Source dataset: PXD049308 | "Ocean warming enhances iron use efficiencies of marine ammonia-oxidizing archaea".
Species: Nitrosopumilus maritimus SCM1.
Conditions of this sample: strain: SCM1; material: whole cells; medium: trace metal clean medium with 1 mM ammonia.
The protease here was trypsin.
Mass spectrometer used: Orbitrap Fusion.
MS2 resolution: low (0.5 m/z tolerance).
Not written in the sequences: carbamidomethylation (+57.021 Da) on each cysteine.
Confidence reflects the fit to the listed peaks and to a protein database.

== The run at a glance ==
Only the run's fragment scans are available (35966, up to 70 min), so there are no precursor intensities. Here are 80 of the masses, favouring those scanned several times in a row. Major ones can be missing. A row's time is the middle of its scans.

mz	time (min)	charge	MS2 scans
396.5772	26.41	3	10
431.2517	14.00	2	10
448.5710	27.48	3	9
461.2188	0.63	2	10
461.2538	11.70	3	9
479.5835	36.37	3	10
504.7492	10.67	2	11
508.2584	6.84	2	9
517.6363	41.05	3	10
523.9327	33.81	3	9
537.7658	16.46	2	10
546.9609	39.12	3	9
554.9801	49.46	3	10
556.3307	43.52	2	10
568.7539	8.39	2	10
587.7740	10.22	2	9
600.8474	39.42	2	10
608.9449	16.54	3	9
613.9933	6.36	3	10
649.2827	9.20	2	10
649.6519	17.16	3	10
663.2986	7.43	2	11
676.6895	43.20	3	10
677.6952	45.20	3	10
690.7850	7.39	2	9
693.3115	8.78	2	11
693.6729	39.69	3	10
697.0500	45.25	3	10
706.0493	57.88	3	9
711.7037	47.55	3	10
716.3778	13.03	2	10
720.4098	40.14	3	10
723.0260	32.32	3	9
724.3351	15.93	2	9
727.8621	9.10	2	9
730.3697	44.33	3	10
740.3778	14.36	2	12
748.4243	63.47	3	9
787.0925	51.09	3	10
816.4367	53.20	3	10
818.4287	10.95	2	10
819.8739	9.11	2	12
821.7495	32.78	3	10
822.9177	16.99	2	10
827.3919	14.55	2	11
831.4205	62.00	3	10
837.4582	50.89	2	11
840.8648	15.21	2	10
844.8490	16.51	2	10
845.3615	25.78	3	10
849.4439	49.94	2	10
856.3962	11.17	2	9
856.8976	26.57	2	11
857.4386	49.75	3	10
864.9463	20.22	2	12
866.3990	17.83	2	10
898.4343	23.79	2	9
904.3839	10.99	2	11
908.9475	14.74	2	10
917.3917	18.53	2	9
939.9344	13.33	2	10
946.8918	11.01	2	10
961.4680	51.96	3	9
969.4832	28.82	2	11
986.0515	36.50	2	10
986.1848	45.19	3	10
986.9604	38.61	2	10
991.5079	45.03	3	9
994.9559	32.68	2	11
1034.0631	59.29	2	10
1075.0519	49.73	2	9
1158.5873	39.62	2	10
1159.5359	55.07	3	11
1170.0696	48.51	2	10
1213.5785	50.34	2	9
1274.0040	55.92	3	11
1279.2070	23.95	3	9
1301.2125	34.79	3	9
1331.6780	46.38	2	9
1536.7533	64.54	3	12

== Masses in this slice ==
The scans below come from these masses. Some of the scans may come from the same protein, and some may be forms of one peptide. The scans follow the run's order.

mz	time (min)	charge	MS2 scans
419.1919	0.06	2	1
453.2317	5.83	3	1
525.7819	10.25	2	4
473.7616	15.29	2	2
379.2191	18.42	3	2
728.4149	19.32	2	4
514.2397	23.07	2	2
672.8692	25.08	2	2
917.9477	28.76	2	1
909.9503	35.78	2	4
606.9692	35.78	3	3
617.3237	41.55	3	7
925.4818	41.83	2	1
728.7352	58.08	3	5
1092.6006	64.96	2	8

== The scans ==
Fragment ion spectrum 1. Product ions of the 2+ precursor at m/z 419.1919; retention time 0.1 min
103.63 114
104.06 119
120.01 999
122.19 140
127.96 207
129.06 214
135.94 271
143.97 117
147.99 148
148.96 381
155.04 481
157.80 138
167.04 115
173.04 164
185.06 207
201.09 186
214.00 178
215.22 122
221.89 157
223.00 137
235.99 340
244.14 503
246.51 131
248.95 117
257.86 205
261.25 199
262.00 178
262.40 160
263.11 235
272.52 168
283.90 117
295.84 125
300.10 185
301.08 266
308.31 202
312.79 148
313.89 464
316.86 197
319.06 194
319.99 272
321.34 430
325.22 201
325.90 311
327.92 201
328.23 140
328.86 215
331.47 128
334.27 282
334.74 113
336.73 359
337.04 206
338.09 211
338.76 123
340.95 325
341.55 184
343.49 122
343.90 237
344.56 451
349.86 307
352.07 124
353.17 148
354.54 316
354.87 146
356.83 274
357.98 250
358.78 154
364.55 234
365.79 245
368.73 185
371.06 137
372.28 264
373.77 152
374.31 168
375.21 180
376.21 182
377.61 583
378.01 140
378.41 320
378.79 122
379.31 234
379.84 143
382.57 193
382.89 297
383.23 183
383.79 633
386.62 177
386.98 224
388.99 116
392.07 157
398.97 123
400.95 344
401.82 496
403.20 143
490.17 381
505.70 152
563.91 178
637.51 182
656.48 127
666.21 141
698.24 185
Fragment ions: immonium F = 120.01; a2 = 173.04; b2 = 201.09; y2 = 261.25; y3 = 375.21; y4 = 490.17
Plausible peptides:
* EAFDNNK	leaning, 65%
Source protein: Serine--pyruvate transaminase (Nmar_1731, A9A2V0), if the peptide is right

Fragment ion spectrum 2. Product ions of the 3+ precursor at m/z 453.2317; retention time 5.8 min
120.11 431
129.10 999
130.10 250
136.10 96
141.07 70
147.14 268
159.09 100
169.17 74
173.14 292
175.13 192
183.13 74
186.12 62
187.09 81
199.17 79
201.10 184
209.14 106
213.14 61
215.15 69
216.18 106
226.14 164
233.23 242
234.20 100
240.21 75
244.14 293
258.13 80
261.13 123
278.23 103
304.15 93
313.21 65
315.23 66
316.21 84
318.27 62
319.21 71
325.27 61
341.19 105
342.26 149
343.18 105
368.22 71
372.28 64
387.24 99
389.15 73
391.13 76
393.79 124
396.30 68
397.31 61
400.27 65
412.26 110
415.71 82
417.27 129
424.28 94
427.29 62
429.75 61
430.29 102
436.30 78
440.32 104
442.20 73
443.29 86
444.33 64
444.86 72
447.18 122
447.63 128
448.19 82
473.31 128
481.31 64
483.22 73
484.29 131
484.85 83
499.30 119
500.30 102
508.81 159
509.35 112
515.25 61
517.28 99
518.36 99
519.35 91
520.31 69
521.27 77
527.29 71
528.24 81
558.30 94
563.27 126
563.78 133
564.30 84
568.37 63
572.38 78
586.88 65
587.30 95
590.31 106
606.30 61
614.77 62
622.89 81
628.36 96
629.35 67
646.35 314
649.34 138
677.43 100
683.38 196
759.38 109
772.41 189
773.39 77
Fragment ions: y1-H2O = 129.10; y1 = 147.14; b2-NH3 = 199.17; b2 = 216.18; y2 = 278.23; a3 or y5-H2O^2 = 316.21; y5^2 = 325.27; y3 = 391.13; y6^2 = 393.79; y7^2 = 443.29; b4 = 473.31; b8^2 = 484.29; b5 = 572.38; b10^2 = 606.30; y5 = 649.34
Plausible peptides:
* SKQEVHEEIMK	confident, 99%
Source protein: Probable thymidylate kinase (tmk, A9A2S6)

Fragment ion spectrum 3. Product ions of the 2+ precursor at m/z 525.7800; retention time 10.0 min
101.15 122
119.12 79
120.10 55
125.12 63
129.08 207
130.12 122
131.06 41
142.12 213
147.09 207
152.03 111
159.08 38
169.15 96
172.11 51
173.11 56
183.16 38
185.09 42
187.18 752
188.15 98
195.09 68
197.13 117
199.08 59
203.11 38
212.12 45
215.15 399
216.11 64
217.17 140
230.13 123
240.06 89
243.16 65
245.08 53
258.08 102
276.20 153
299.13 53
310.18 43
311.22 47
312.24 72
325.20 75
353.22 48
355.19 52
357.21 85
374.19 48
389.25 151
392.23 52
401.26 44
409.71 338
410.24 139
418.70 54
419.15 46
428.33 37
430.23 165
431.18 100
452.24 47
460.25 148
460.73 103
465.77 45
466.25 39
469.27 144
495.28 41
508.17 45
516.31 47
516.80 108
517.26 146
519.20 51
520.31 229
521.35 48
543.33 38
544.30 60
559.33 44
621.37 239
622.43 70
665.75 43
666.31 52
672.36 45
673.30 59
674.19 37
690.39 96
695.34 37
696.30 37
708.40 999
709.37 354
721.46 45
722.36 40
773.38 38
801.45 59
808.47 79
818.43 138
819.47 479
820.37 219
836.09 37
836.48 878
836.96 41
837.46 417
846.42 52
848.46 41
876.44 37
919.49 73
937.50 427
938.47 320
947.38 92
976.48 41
Fragment ions: y1-H2O = 129.08; y1 = 147.09; a2 = 187.18; b2-H2O = 197.13; b2 = 215.15; y2-H2O = 258.08; y2 = 276.20; b3-H2O = 325.20; y3 = 389.25; b4 = 430.23; y8^2 = 469.27; prec-H2O^2 = 516.80; y4 = 520.31; y4 M+1 = 521.35; y5 = 621.37; y5 M+1 = 622.43; y6-H2O = 690.39; y6 = 708.40; y6 M+1 = 709.37; y7-H2O = 818.43; y7-NH3 = 819.47; y7-NH3 M+1 = 820.37; y7 = 836.48; a8 = 876.44; y8-H2O = 919.49; y8 = 937.50; y8 M+1 = 938.47
Plausible peptides:
* LTQSTMLEK	confident, 99%
Source protein: Probable thymidylate kinase (tmk, A9A2S6)

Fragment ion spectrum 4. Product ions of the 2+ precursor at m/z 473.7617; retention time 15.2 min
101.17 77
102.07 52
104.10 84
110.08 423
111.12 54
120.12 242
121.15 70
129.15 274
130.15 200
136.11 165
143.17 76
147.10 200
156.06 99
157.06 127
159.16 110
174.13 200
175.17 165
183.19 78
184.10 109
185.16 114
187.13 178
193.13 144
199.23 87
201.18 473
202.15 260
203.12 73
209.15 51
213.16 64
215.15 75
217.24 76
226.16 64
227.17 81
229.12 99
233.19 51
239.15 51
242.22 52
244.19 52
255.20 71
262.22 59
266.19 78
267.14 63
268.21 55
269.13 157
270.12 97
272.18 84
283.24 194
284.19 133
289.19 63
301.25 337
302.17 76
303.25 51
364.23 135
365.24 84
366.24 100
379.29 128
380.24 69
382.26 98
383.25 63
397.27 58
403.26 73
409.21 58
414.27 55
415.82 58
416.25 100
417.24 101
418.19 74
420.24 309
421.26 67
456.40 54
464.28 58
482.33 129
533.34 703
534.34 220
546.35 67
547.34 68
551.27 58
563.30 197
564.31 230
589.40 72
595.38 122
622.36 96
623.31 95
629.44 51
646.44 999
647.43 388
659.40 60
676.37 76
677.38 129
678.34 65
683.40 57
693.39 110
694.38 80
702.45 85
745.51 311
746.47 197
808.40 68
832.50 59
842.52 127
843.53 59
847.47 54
Fragment ions: immonium M = 104.10; a2 = 174.13; y1 = 175.17; b2-H2O = 184.10; b2-NH3 = 185.16; b2 = 202.15; y2-NH3 = 272.18; b3-H2O = 283.24; y2 = 289.19; b3 = 301.25; b4-NH3 = 397.27; y3-NH3 = 403.26; b4 = 414.27; y3 = 420.24; y3 M+1 = 421.26; y4 = 533.34; y4 M+1 = 534.34; y5-NH3 = 629.44; y5 = 646.44; y5 M+1 = 647.43; y6 = 745.51; y7 = 832.50
Plausible peptides:
* NSVLIMNR	confident, 99%
Source protein: Probable thymidylate kinase (tmk, A9A2S6)

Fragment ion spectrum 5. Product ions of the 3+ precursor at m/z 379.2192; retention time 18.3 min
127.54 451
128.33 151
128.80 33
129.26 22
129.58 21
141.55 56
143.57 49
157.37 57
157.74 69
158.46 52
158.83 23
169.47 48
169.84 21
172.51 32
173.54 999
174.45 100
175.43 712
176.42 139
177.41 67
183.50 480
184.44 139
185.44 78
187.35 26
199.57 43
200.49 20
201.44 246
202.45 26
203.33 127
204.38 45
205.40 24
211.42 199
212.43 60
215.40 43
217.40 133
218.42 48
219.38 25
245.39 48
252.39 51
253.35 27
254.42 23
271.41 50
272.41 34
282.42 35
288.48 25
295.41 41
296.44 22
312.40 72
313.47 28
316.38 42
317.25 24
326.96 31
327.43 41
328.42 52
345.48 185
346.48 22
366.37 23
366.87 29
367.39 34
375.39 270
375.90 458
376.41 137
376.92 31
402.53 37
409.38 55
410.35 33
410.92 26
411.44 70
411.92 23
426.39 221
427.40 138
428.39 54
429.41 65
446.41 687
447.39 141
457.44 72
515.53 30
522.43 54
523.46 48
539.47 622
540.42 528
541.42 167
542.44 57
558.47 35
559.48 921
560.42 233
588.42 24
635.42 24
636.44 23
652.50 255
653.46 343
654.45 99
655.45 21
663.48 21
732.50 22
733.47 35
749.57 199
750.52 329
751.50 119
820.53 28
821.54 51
Fragment ions: y1 = 175.43; b2 = 203.33; y2 = 312.40; b3 = 316.38; y6^2 = 375.39; y3 = 426.39; y4 = 539.47; y5 = 652.50; y6 = 749.57; y7 = 820.53
Plausible peptides:
* AMLAPIINHR	confident, 99%
Source protein: Serine--pyruvate transaminase (Nmar_1731, A9A2V0)

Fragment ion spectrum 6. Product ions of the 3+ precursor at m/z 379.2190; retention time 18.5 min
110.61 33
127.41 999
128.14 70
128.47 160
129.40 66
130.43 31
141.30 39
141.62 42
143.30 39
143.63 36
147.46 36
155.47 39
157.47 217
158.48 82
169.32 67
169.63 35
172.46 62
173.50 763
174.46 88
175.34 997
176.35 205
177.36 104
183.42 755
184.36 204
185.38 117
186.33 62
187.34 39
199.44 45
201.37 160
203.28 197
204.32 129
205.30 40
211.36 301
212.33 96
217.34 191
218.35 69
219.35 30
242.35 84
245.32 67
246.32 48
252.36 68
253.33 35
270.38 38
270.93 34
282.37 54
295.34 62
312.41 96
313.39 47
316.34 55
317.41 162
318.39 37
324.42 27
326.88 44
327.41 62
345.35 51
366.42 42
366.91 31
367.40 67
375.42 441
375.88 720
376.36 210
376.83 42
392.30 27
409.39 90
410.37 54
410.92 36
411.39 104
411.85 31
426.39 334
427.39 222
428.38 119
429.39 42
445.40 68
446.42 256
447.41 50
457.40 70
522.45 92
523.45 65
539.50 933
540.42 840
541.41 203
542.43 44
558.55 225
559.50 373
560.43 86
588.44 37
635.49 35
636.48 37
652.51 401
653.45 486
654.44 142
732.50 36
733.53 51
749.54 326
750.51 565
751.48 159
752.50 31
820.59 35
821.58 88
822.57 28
The same precursor as scan 5 and at about the same time. The peaks in common include scan 5's y1, y2, y3, y4, y5, y6, y6^2 and y7.
Fragment ions: y1 = 175.34; b2 = 203.28; y2-NH3 = 295.34; y2 = 312.41; b3 = 316.34; y5^2 = 326.88; y6^2 = 375.42; y3-NH3 = 409.39; y7^2 = 410.92; y3 = 426.39; y4-NH3 = 522.45; y4 = 539.50; y5 = 652.51; y6 = 749.54; y7 = 820.59
Plausible peptides:
* AMLAPIINHR	confident, 99%
Source protein: Serine--pyruvate transaminase (Nmar_1731, A9A2V0)

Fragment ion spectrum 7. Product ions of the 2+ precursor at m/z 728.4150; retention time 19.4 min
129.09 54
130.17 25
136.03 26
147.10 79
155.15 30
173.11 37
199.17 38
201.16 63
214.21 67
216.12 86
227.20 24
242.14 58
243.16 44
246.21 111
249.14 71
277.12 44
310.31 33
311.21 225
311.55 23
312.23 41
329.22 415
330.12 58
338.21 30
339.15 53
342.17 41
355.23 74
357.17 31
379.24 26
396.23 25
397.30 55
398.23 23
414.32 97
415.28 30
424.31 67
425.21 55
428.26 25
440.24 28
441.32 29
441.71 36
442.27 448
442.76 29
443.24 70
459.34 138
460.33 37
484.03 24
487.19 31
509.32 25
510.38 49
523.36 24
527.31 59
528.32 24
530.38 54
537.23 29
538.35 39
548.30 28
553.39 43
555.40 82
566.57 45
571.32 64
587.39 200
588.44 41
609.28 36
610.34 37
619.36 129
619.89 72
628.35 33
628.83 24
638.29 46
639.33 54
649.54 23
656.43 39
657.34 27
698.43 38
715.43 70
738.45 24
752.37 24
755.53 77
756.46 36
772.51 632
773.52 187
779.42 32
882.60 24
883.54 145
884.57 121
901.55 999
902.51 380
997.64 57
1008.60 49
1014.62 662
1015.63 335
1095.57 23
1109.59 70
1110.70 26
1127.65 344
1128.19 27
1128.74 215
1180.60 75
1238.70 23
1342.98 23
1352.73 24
Fragment ions: y1-H2O = 129.09; y1 = 147.10; a2 = 173.11; b2 = 201.16; y2 = 246.21; b3-H2O = 311.21; b3 = 329.22; a4 = 414.32; b4-H2O = 424.31; y4-H2O = 441.32; b4 = 442.27; y4 = 459.34; y4 M+1 = 460.33; a5 = 527.31; y5 = 530.38; b5-NH3 = 538.35; b5 = 555.40; y6 = 587.39; y6 M+1 = 588.44; y12-H2O^2 = 619.36; a6 = 656.43; y7-NH3 = 698.43; y7 = 715.43; y8-NH3 = 755.53; y8-NH3 M+1 = 756.46; y8 = 772.51; y8 M+1 = 773.52; y9-H2O = 883.54; y9 = 901.55; y9 M+1 = 902.51; y10 = 1014.62; y10 M+1 = 1015.63; y11-H2O = 1109.59; y11 = 1127.65; y12-NH3 = 1238.70
Plausible peptides:
* LSQLIEGQGANVVK	confident, 99%
Source protein: Serine--pyruvate transaminase (Nmar_1731, A9A2V0)

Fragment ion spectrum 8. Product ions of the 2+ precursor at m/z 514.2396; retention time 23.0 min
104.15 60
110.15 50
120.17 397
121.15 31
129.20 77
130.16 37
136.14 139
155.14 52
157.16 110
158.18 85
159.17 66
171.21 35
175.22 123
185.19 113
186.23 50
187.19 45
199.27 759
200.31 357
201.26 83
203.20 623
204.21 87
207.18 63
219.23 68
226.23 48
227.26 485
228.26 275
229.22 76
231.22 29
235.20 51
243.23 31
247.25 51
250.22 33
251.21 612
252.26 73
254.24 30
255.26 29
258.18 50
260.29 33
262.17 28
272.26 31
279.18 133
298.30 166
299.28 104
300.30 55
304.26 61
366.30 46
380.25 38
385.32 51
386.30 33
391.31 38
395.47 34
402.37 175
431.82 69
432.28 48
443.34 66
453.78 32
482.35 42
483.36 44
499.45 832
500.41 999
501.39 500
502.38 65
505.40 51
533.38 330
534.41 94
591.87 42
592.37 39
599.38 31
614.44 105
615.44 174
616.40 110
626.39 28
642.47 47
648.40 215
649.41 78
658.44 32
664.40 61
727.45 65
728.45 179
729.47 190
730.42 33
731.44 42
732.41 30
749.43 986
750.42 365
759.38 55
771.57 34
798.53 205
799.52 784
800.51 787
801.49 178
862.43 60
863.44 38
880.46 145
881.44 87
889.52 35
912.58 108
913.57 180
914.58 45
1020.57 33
Fragment ions: immonium M = 104.15; y1-H2O = 157.16; y1 = 175.22; a2 = 251.21; b2 = 279.18; b3 = 380.25; y4-NH3 = 385.32; y4 = 402.37; y5 = 533.38; y5 M+1 = 534.41; b5 = 626.39; y6 = 648.40; y6 M+1 = 649.41; y7-H2O = 731.44; y7 = 749.43; y7 M+1 = 750.42; y8-H2O = 862.43; y8 = 880.46; y8 M+1 = 881.44
Plausible peptides:
* FMTDMGGLR	confident, 99%
Source protein: Proton-translocating NADH-quinone oxidoreductase, chain L (Nmar_0285, A9A3Z7)

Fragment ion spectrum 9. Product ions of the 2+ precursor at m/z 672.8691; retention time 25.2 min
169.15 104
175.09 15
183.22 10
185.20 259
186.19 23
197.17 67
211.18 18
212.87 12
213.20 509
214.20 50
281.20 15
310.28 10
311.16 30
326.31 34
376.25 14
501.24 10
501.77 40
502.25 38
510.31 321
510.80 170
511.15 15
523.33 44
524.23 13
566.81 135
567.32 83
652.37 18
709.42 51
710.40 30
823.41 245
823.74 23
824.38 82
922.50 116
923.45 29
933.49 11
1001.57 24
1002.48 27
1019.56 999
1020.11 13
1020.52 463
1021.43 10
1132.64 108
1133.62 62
Fragment ions: a2 = 185.20; b2 = 213.20; b3 = 326.31; y3 = 376.25; y9^2 = 510.31; y4 = 523.33; y4 M+1 = 524.23; y10^2 = 566.81; y5 = 652.37; y6 = 709.42; y6 M+1 = 710.40; y7 = 823.41; y8 = 922.50; y8 M+1 = 923.45; y9-H2O = 1001.57; y9-NH3 = 1002.48; y9 = 1019.56; y10 = 1132.64; y10 M+1 = 1133.62
Plausible peptides:
* VIIPVNGEFSNR	confident, 99%
Source protein: Serine--pyruvate transaminase (Nmar_1731, A9A2V0)

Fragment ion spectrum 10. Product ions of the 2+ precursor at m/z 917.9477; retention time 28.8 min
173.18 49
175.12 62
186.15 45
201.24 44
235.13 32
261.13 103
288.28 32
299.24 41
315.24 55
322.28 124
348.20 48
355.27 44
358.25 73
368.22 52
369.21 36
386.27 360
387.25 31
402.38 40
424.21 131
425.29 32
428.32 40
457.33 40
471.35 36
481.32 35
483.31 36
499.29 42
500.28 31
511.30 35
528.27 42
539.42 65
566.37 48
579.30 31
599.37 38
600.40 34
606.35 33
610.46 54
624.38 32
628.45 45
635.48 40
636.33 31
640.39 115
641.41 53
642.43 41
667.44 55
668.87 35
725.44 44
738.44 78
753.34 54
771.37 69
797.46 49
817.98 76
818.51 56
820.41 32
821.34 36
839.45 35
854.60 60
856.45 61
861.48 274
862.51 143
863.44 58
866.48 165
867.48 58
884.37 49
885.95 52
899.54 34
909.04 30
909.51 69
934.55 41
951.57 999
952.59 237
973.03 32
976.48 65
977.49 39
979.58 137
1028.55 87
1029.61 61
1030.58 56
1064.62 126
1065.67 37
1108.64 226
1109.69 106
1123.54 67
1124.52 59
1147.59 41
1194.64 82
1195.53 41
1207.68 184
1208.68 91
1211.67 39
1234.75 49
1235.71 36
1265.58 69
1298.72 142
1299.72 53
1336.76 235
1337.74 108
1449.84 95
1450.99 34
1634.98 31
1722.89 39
Fragment ions: y1 = 175.12; b2 = 261.13; y3-H2O = 368.22; y3 = 386.27; y3 M+1 = 387.25; b3 = 424.21; b3 M+1 = 425.29; y5 = 599.37; b5 = 624.38; b6-H2O = 753.34; b6 = 771.37; y7 = 797.46; y8 = 854.60; a7 = 856.45; b7-H2O = 866.48; b7-H2O M+1 = 867.48; b7 = 884.37; prec-H2O^2 = 909.04; y9-NH3 = 934.55; y9 = 951.57; y9 M+1 = 952.59; y10 = 1064.62; y10 M+1 = 1065.67; y11-NH3 = 1194.64; y11-NH3 M+1 = 1195.53; y11 = 1211.67; y12 = 1298.72; y12 M+1 = 1299.72; b13 = 1449.84; b13 M+1 = 1450.99
Plausible peptides:
* MEYLSM[Oxidation]LPGPTNVPNR	confident, 99%
Source protein: Serine--pyruvate transaminase (Nmar_1731, A9A2V0)

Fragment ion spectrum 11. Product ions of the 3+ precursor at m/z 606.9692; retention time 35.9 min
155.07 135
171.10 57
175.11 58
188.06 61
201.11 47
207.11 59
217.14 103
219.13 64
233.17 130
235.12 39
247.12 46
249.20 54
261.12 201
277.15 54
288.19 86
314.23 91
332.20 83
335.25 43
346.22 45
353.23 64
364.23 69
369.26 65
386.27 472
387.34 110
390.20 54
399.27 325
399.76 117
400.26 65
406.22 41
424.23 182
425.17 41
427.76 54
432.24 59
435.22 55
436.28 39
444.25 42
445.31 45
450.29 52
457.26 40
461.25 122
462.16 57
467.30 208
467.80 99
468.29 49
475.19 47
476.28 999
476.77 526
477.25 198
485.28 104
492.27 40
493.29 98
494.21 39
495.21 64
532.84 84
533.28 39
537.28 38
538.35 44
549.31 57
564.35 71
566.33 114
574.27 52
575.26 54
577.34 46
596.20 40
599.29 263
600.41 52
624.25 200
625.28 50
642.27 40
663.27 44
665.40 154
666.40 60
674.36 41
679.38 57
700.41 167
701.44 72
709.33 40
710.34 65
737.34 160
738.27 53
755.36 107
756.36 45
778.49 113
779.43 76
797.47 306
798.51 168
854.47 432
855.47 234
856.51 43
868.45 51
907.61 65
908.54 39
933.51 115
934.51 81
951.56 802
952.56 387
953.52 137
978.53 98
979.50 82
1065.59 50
Against scan 10, this peptide measures about 16.00 Da lighter. Recurring here: that scan's b3, b5, y1, y3, y5, y7, y8 and y9. Shifted by that mass: scan 10's b6 to 755.36, b7 to 868.45.
Fragment ions: y1 = 175.11; a2 = 233.17; b2 = 261.12; y3-NH3 = 369.26; y3 = 386.27; y3 M+1 = 387.34; y7^2 = 399.27; b3-H2O = 406.22; b3 = 424.23; b3 M+1 = 425.17; y8^2 = 427.76; y4-H2O or y9-H2O^2 = 467.30; y9^2 = 476.28; y4 = 485.28; y10^2 = 532.84; b4 = 537.28; y5 = 599.29; y5 M+1 = 600.41; b5 = 624.25; b5 M+1 = 625.28; y6 = 700.41; y6 M+1 = 701.44; b6-H2O = 737.34; b6-H2O M+1 = 738.27; b6 = 755.36; b6 M+1 = 756.36; y7 = 797.47; y7 M+1 = 798.51; y8 = 854.47; y8 M+1 = 855.47; b7 = 868.45; y9-H2O = 933.51; y9-H2O M+1 = 934.51; y9 = 951.56; y9 M+1 = 952.56
Plausible peptides:
* MEYLSMLPGPTNVPNR	confident, 99%
Source protein: Serine--pyruvate transaminase (Nmar_1731, A9A2V0)

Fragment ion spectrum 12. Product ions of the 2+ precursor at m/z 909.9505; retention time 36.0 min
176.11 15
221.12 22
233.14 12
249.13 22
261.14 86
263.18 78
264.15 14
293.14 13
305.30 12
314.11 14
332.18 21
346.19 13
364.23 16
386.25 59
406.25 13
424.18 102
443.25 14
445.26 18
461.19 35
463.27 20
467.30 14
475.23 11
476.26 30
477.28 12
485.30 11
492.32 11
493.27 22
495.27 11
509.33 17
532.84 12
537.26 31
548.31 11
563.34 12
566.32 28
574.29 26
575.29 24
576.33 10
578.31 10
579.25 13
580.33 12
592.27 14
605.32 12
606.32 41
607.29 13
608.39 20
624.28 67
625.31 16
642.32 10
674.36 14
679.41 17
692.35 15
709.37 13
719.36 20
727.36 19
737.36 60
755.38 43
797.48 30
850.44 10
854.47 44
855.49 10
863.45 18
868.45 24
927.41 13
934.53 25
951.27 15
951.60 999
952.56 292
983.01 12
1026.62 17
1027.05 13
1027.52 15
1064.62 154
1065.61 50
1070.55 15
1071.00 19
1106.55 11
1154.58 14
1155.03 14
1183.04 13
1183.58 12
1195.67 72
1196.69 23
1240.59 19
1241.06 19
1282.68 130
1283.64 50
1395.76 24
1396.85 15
The same neutral mass as scan 11, in a different charge state and at about the same time. The peaks in common include scan 11's b5, b6, b7, y3, y7, y8, y9 and y9^2.
Fragment ions: b2 = 261.14; y3 = 386.25; b3 = 424.18; y9^2 = 476.26; b4 = 537.26; b5-H2O = 606.32; b5-H2O M+1 = 607.29; b5 = 624.28; b5 M+1 = 625.31; b6-H2O = 737.36; b6 = 755.38; y7 = 797.48; y8 = 854.47; y8 M+1 = 855.49; b7 = 868.45; y9-NH3 = 934.53; y9 = 951.60; y9 M+1 = 952.56; y10 = 1064.62; y10 M+1 = 1065.61; y11 = 1195.67; y11 M+1 = 1196.69; y12 = 1282.68; y12 M+1 = 1283.64; y13 = 1395.76; y13 M+1 = 1396.85
Plausible peptides:
* MEYLSMLPGPTNVPNR	confident, 99%
Source protein: Serine--pyruvate transaminase (Nmar_1731, A9A2V0)

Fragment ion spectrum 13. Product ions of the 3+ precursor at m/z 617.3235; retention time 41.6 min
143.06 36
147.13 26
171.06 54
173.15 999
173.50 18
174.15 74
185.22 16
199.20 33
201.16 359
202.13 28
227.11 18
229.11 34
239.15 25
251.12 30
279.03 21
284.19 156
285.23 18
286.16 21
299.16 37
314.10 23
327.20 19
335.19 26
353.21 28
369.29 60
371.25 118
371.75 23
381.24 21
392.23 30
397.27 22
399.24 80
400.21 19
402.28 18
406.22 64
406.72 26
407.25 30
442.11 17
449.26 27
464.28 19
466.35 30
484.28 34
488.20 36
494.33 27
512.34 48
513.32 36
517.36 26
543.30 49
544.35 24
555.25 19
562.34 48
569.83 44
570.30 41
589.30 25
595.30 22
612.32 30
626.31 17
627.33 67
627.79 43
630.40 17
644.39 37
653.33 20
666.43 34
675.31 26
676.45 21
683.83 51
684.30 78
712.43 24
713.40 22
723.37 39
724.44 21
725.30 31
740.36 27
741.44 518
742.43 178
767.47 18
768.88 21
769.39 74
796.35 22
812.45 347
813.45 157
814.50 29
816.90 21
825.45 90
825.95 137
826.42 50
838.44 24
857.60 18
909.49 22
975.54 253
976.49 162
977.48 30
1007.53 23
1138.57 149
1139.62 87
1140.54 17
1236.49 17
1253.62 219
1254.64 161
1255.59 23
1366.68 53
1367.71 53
Fragment ions: y1 = 147.13; a2 = 173.15; b2 = 201.16; y3 = 335.19; b4-H2O = 353.21; b4 = 371.25; y4 = 406.22; y8^2 = 406.72; b5-H2O = 466.35; b5 = 484.28; y5 = 543.30; y5 M+1 = 544.35; y10^2 = 569.83; y6 = 644.39; y12^2 = 683.83; b7 = 712.43; y13^2 = 740.36; y7 = 741.44; y7 M+1 = 742.43; y14^2 = 768.88; y8 = 812.45; y8 M+1 = 813.45; y15^2 = 825.45; y9 = 975.54; y9 M+1 = 976.49; y10 = 1138.57; y10 M+1 = 1139.62; y11 = 1253.62; y11 M+1 = 1254.64; y12 = 1366.68; y12 M+1 = 1367.71
Plausible peptides:
* TVLGLLDYYAPTHAGMK	confident, 99%
Source protein: Proton-translocating NADH-quinone oxidoreductase, chain L (Nmar_0285, A9A3Z7)

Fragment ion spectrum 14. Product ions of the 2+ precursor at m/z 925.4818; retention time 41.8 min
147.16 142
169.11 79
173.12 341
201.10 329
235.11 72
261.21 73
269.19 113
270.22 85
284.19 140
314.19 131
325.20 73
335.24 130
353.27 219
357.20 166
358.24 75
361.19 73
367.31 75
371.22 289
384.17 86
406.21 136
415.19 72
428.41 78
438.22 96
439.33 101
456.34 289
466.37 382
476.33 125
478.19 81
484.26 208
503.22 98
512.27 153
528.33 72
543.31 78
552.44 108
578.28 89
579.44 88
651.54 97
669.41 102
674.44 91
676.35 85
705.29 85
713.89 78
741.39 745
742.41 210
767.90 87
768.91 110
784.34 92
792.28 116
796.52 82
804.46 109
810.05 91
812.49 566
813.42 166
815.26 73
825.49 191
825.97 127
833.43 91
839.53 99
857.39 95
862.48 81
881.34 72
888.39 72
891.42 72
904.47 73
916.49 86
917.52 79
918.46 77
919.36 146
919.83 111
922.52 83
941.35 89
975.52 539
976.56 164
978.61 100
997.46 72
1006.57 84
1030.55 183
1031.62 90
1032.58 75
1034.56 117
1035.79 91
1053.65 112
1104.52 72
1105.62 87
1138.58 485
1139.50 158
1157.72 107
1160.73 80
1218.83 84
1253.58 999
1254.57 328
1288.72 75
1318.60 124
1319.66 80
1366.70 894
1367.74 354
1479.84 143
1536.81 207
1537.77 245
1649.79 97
The same neutral mass as scan 13, in a different charge state and at about the same time. Recurring here: that scan's y7, y8, y9, y10, y11, y12, y14^2 and y15^2.
Fragment ions: y1 = 147.16; a2 = 173.12; b2 = 201.10; y2-NH3 = 261.21; b3 = 314.19; y3 = 335.24; b4-H2O = 353.27; b4 = 371.22; y4 = 406.21; a5 = 456.34; b5-H2O = 466.37; b5 = 484.26; y5 = 543.31; y7 = 741.39; y7 M+1 = 742.41; y14^2 = 768.91; y8 = 812.49; y8 M+1 = 813.42; y15^2 = 825.49; prec-H2O^2 = 916.49; y9 = 975.52; y9 M+1 = 976.56; y10 = 1138.58; y10 M+1 = 1139.50; y11 = 1253.58; y11 M+1 = 1254.57; y12 = 1366.70; y12 M+1 = 1367.74; y13 = 1479.84; y14 = 1536.81; y14 M+1 = 1537.77; y15 = 1649.79
Plausible peptides:
* TVLGLLDYYAPTHAGMK	confident, 99%
Source protein: Proton-translocating NADH-quinone oxidoreductase, chain L (Nmar_0285, A9A3Z7)

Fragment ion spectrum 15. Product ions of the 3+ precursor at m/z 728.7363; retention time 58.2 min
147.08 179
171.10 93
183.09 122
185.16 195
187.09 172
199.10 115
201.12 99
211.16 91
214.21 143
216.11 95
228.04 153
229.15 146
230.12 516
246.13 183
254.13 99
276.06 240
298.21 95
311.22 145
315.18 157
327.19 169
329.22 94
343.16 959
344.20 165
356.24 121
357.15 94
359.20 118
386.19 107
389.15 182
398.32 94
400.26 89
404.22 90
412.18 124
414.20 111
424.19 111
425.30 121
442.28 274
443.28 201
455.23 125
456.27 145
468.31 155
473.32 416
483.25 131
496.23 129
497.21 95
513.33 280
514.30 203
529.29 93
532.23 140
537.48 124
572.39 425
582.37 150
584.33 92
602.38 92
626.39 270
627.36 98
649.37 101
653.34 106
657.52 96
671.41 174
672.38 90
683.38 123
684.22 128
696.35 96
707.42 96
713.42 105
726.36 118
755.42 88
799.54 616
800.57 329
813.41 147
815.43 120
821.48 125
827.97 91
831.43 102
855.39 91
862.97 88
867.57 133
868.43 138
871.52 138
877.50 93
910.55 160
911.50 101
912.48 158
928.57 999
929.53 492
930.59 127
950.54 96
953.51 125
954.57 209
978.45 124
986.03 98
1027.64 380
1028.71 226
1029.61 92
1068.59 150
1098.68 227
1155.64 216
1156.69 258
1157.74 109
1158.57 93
Fragment ions: y1 = 147.08; b2 = 230.12; y2 = 246.13; a3 = 315.18; b3 = 343.16; y3 = 359.20; b4 = 442.28; y4 = 473.32; b5-NH3 = 496.23; b5 = 513.33; y5 = 572.39; b6 = 626.39; b6 M+1 = 627.36; y14^2 = 657.52; y6 = 671.41; y6 M+1 = 672.38; b7-NH3 = 696.35; b7 = 713.42; y8 = 799.54; y8 M+1 = 800.57; b9 = 871.52; y9-H2O or b10-H2O = 910.55; y9 = 928.57; y9 M+1 = 929.53; y10 = 1027.64; y10 M+1 = 1028.71; b12-H2O = 1068.59; y11 = 1098.68; y12 = 1155.64
Plausible peptides:
* NDIVALSASGTGAVEAGVVNLVK	confident, 99%
Source protein: Serine--pyruvate transaminase (Nmar_1731, A9A2V0)

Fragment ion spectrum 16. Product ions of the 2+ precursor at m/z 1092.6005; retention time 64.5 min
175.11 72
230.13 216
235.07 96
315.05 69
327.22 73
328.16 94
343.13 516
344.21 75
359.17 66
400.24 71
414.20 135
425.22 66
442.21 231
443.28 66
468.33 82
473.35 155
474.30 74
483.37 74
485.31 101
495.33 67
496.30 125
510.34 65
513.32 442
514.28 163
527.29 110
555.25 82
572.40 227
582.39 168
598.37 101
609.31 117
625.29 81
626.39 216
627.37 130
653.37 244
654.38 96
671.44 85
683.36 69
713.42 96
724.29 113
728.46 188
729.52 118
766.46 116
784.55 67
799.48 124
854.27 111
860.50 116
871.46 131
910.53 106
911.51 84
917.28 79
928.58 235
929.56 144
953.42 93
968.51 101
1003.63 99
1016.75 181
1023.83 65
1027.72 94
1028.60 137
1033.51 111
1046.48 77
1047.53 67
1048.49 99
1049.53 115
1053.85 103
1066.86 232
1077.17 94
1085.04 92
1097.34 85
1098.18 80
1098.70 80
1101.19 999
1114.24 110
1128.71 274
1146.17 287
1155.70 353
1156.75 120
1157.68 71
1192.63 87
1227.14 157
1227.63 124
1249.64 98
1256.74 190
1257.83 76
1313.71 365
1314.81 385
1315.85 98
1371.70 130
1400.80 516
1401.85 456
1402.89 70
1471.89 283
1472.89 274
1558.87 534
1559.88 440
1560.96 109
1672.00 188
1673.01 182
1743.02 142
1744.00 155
The same neutral mass as scan 15, in a different charge state, but 6 min later. Shared peaks include that scan's y3, y4, y5, y6, y8, y10, y11 and y12.
Fragment ions: b2 = 230.13; a3 = 315.05; b3 = 343.13; y3 = 359.17; a4 = 414.20; b4-NH3 = 425.22; b4 = 442.21; b4 M+1 = 443.28; y4 = 473.35; a5 = 485.31; b5-H2O = 495.33; b5-NH3 = 496.30; b5 = 513.32; b5 M+1 = 514.28; y5 = 572.40; a6 = 598.37; b6-NH3 = 609.31; b6 = 626.39; y6-H2O = 653.37; y6-H2O M+1 = 654.38; y6 = 671.44; b7 = 713.42; y7 = 728.46; b8-H2O = 766.46; b8 = 784.55; y8 = 799.48; b9 = 871.46; b10-H2O or y9-H2O = 910.53; y9 or b10 = 928.58; y10 = 1027.72; y11 = 1098.70; y12 = 1155.70; y12 M+1 = 1156.75; y13 = 1256.74; y13 M+1 = 1257.83; y14 = 1313.71; y15 = 1400.80; y15 M+1 = 1401.85; y16 = 1471.89; y16 M+1 = 1472.89; y17 = 1558.87; y17 M+1 = 1559.88; y18 = 1672.00; y18 M+1 = 1673.01; y19 = 1743.02; y19 M+1 = 1744.00
Plausible peptides:
* NDIVALSASGTGAVEAGVVNLVK	confident, 99%
Source protein: Serine--pyruvate transaminase (Nmar_1731, A9A2V0)

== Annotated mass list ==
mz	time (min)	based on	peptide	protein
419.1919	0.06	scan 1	EAFDNNK (uncertain)	Serine--pyruvate transaminase (A9A2V0), if the peptide is right
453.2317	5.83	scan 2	SKQEVHEEIMK	tmk
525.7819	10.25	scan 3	LTQSTMLEK	tmk
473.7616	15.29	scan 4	NSVLIMNR	tmk
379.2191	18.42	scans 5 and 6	AMLAPIINHR	Serine--pyruvate transaminase (A9A2V0)
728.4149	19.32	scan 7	LSQLIEGQGANVVK	Serine--pyruvate transaminase (A9A2V0)
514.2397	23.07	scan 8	FMTDMGGLR	Proton-translocating NADH-quinone oxidoreductase, chain L (A9A3Z7)
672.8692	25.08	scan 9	VIIPVNGEFSNR	Serine--pyruvate transaminase (A9A2V0)
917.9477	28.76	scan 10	MEYLSM[Oxidation]LPGPTNVPNR	Serine--pyruvate transaminase (A9A2V0)
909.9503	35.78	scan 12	MEYLSMLPGPTNVPNR	Serine--pyruvate transaminase (A9A2V0)
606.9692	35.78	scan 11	MEYLSMLPGPTNVPNR	Serine--pyruvate transaminase (A9A2V0)
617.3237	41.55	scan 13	TVLGLLDYYAPTHAGMK	Proton-translocating NADH-quinone oxidoreductase, chain L (A9A3Z7)
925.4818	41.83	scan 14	TVLGLLDYYAPTHAGMK	Proton-translocating NADH-quinone oxidoreductase, chain L (A9A3Z7)
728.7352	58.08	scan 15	NDIVALSASGTGAVEAGVVNLVK	Serine--pyruvate transaminase (A9A2V0)
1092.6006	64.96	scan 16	NDIVALSASGTGAVEAGVVNLVK	Serine--pyruvate transaminase (A9A2V0)

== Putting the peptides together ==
- Scans 2, 3 and 4: 3 peptides of Probable thymidylate kinase (tmk, A9A2S6). These scans cover residues 14-22, 84-91 and 175-185 of its 193 residues.
- Scans 5, 6, 7, 9, 10, 11, 12, 15 and 16: 5 peptides of Serine--pyruvate transaminase (Nmar_1731, A9A2V0). These scans cover residues 1-16, 20-29, 52-74 and 79-104 of its 381 residues. Scan 1 may belong here too.
- Scans 8, 13 and 14: 2 peptides of Proton-translocating NADH-quinone oxidoreductase, chain L (Nmar_0285, A9A3Z7). These scans cover residues 179-195 and 402-410 of its 692 residues.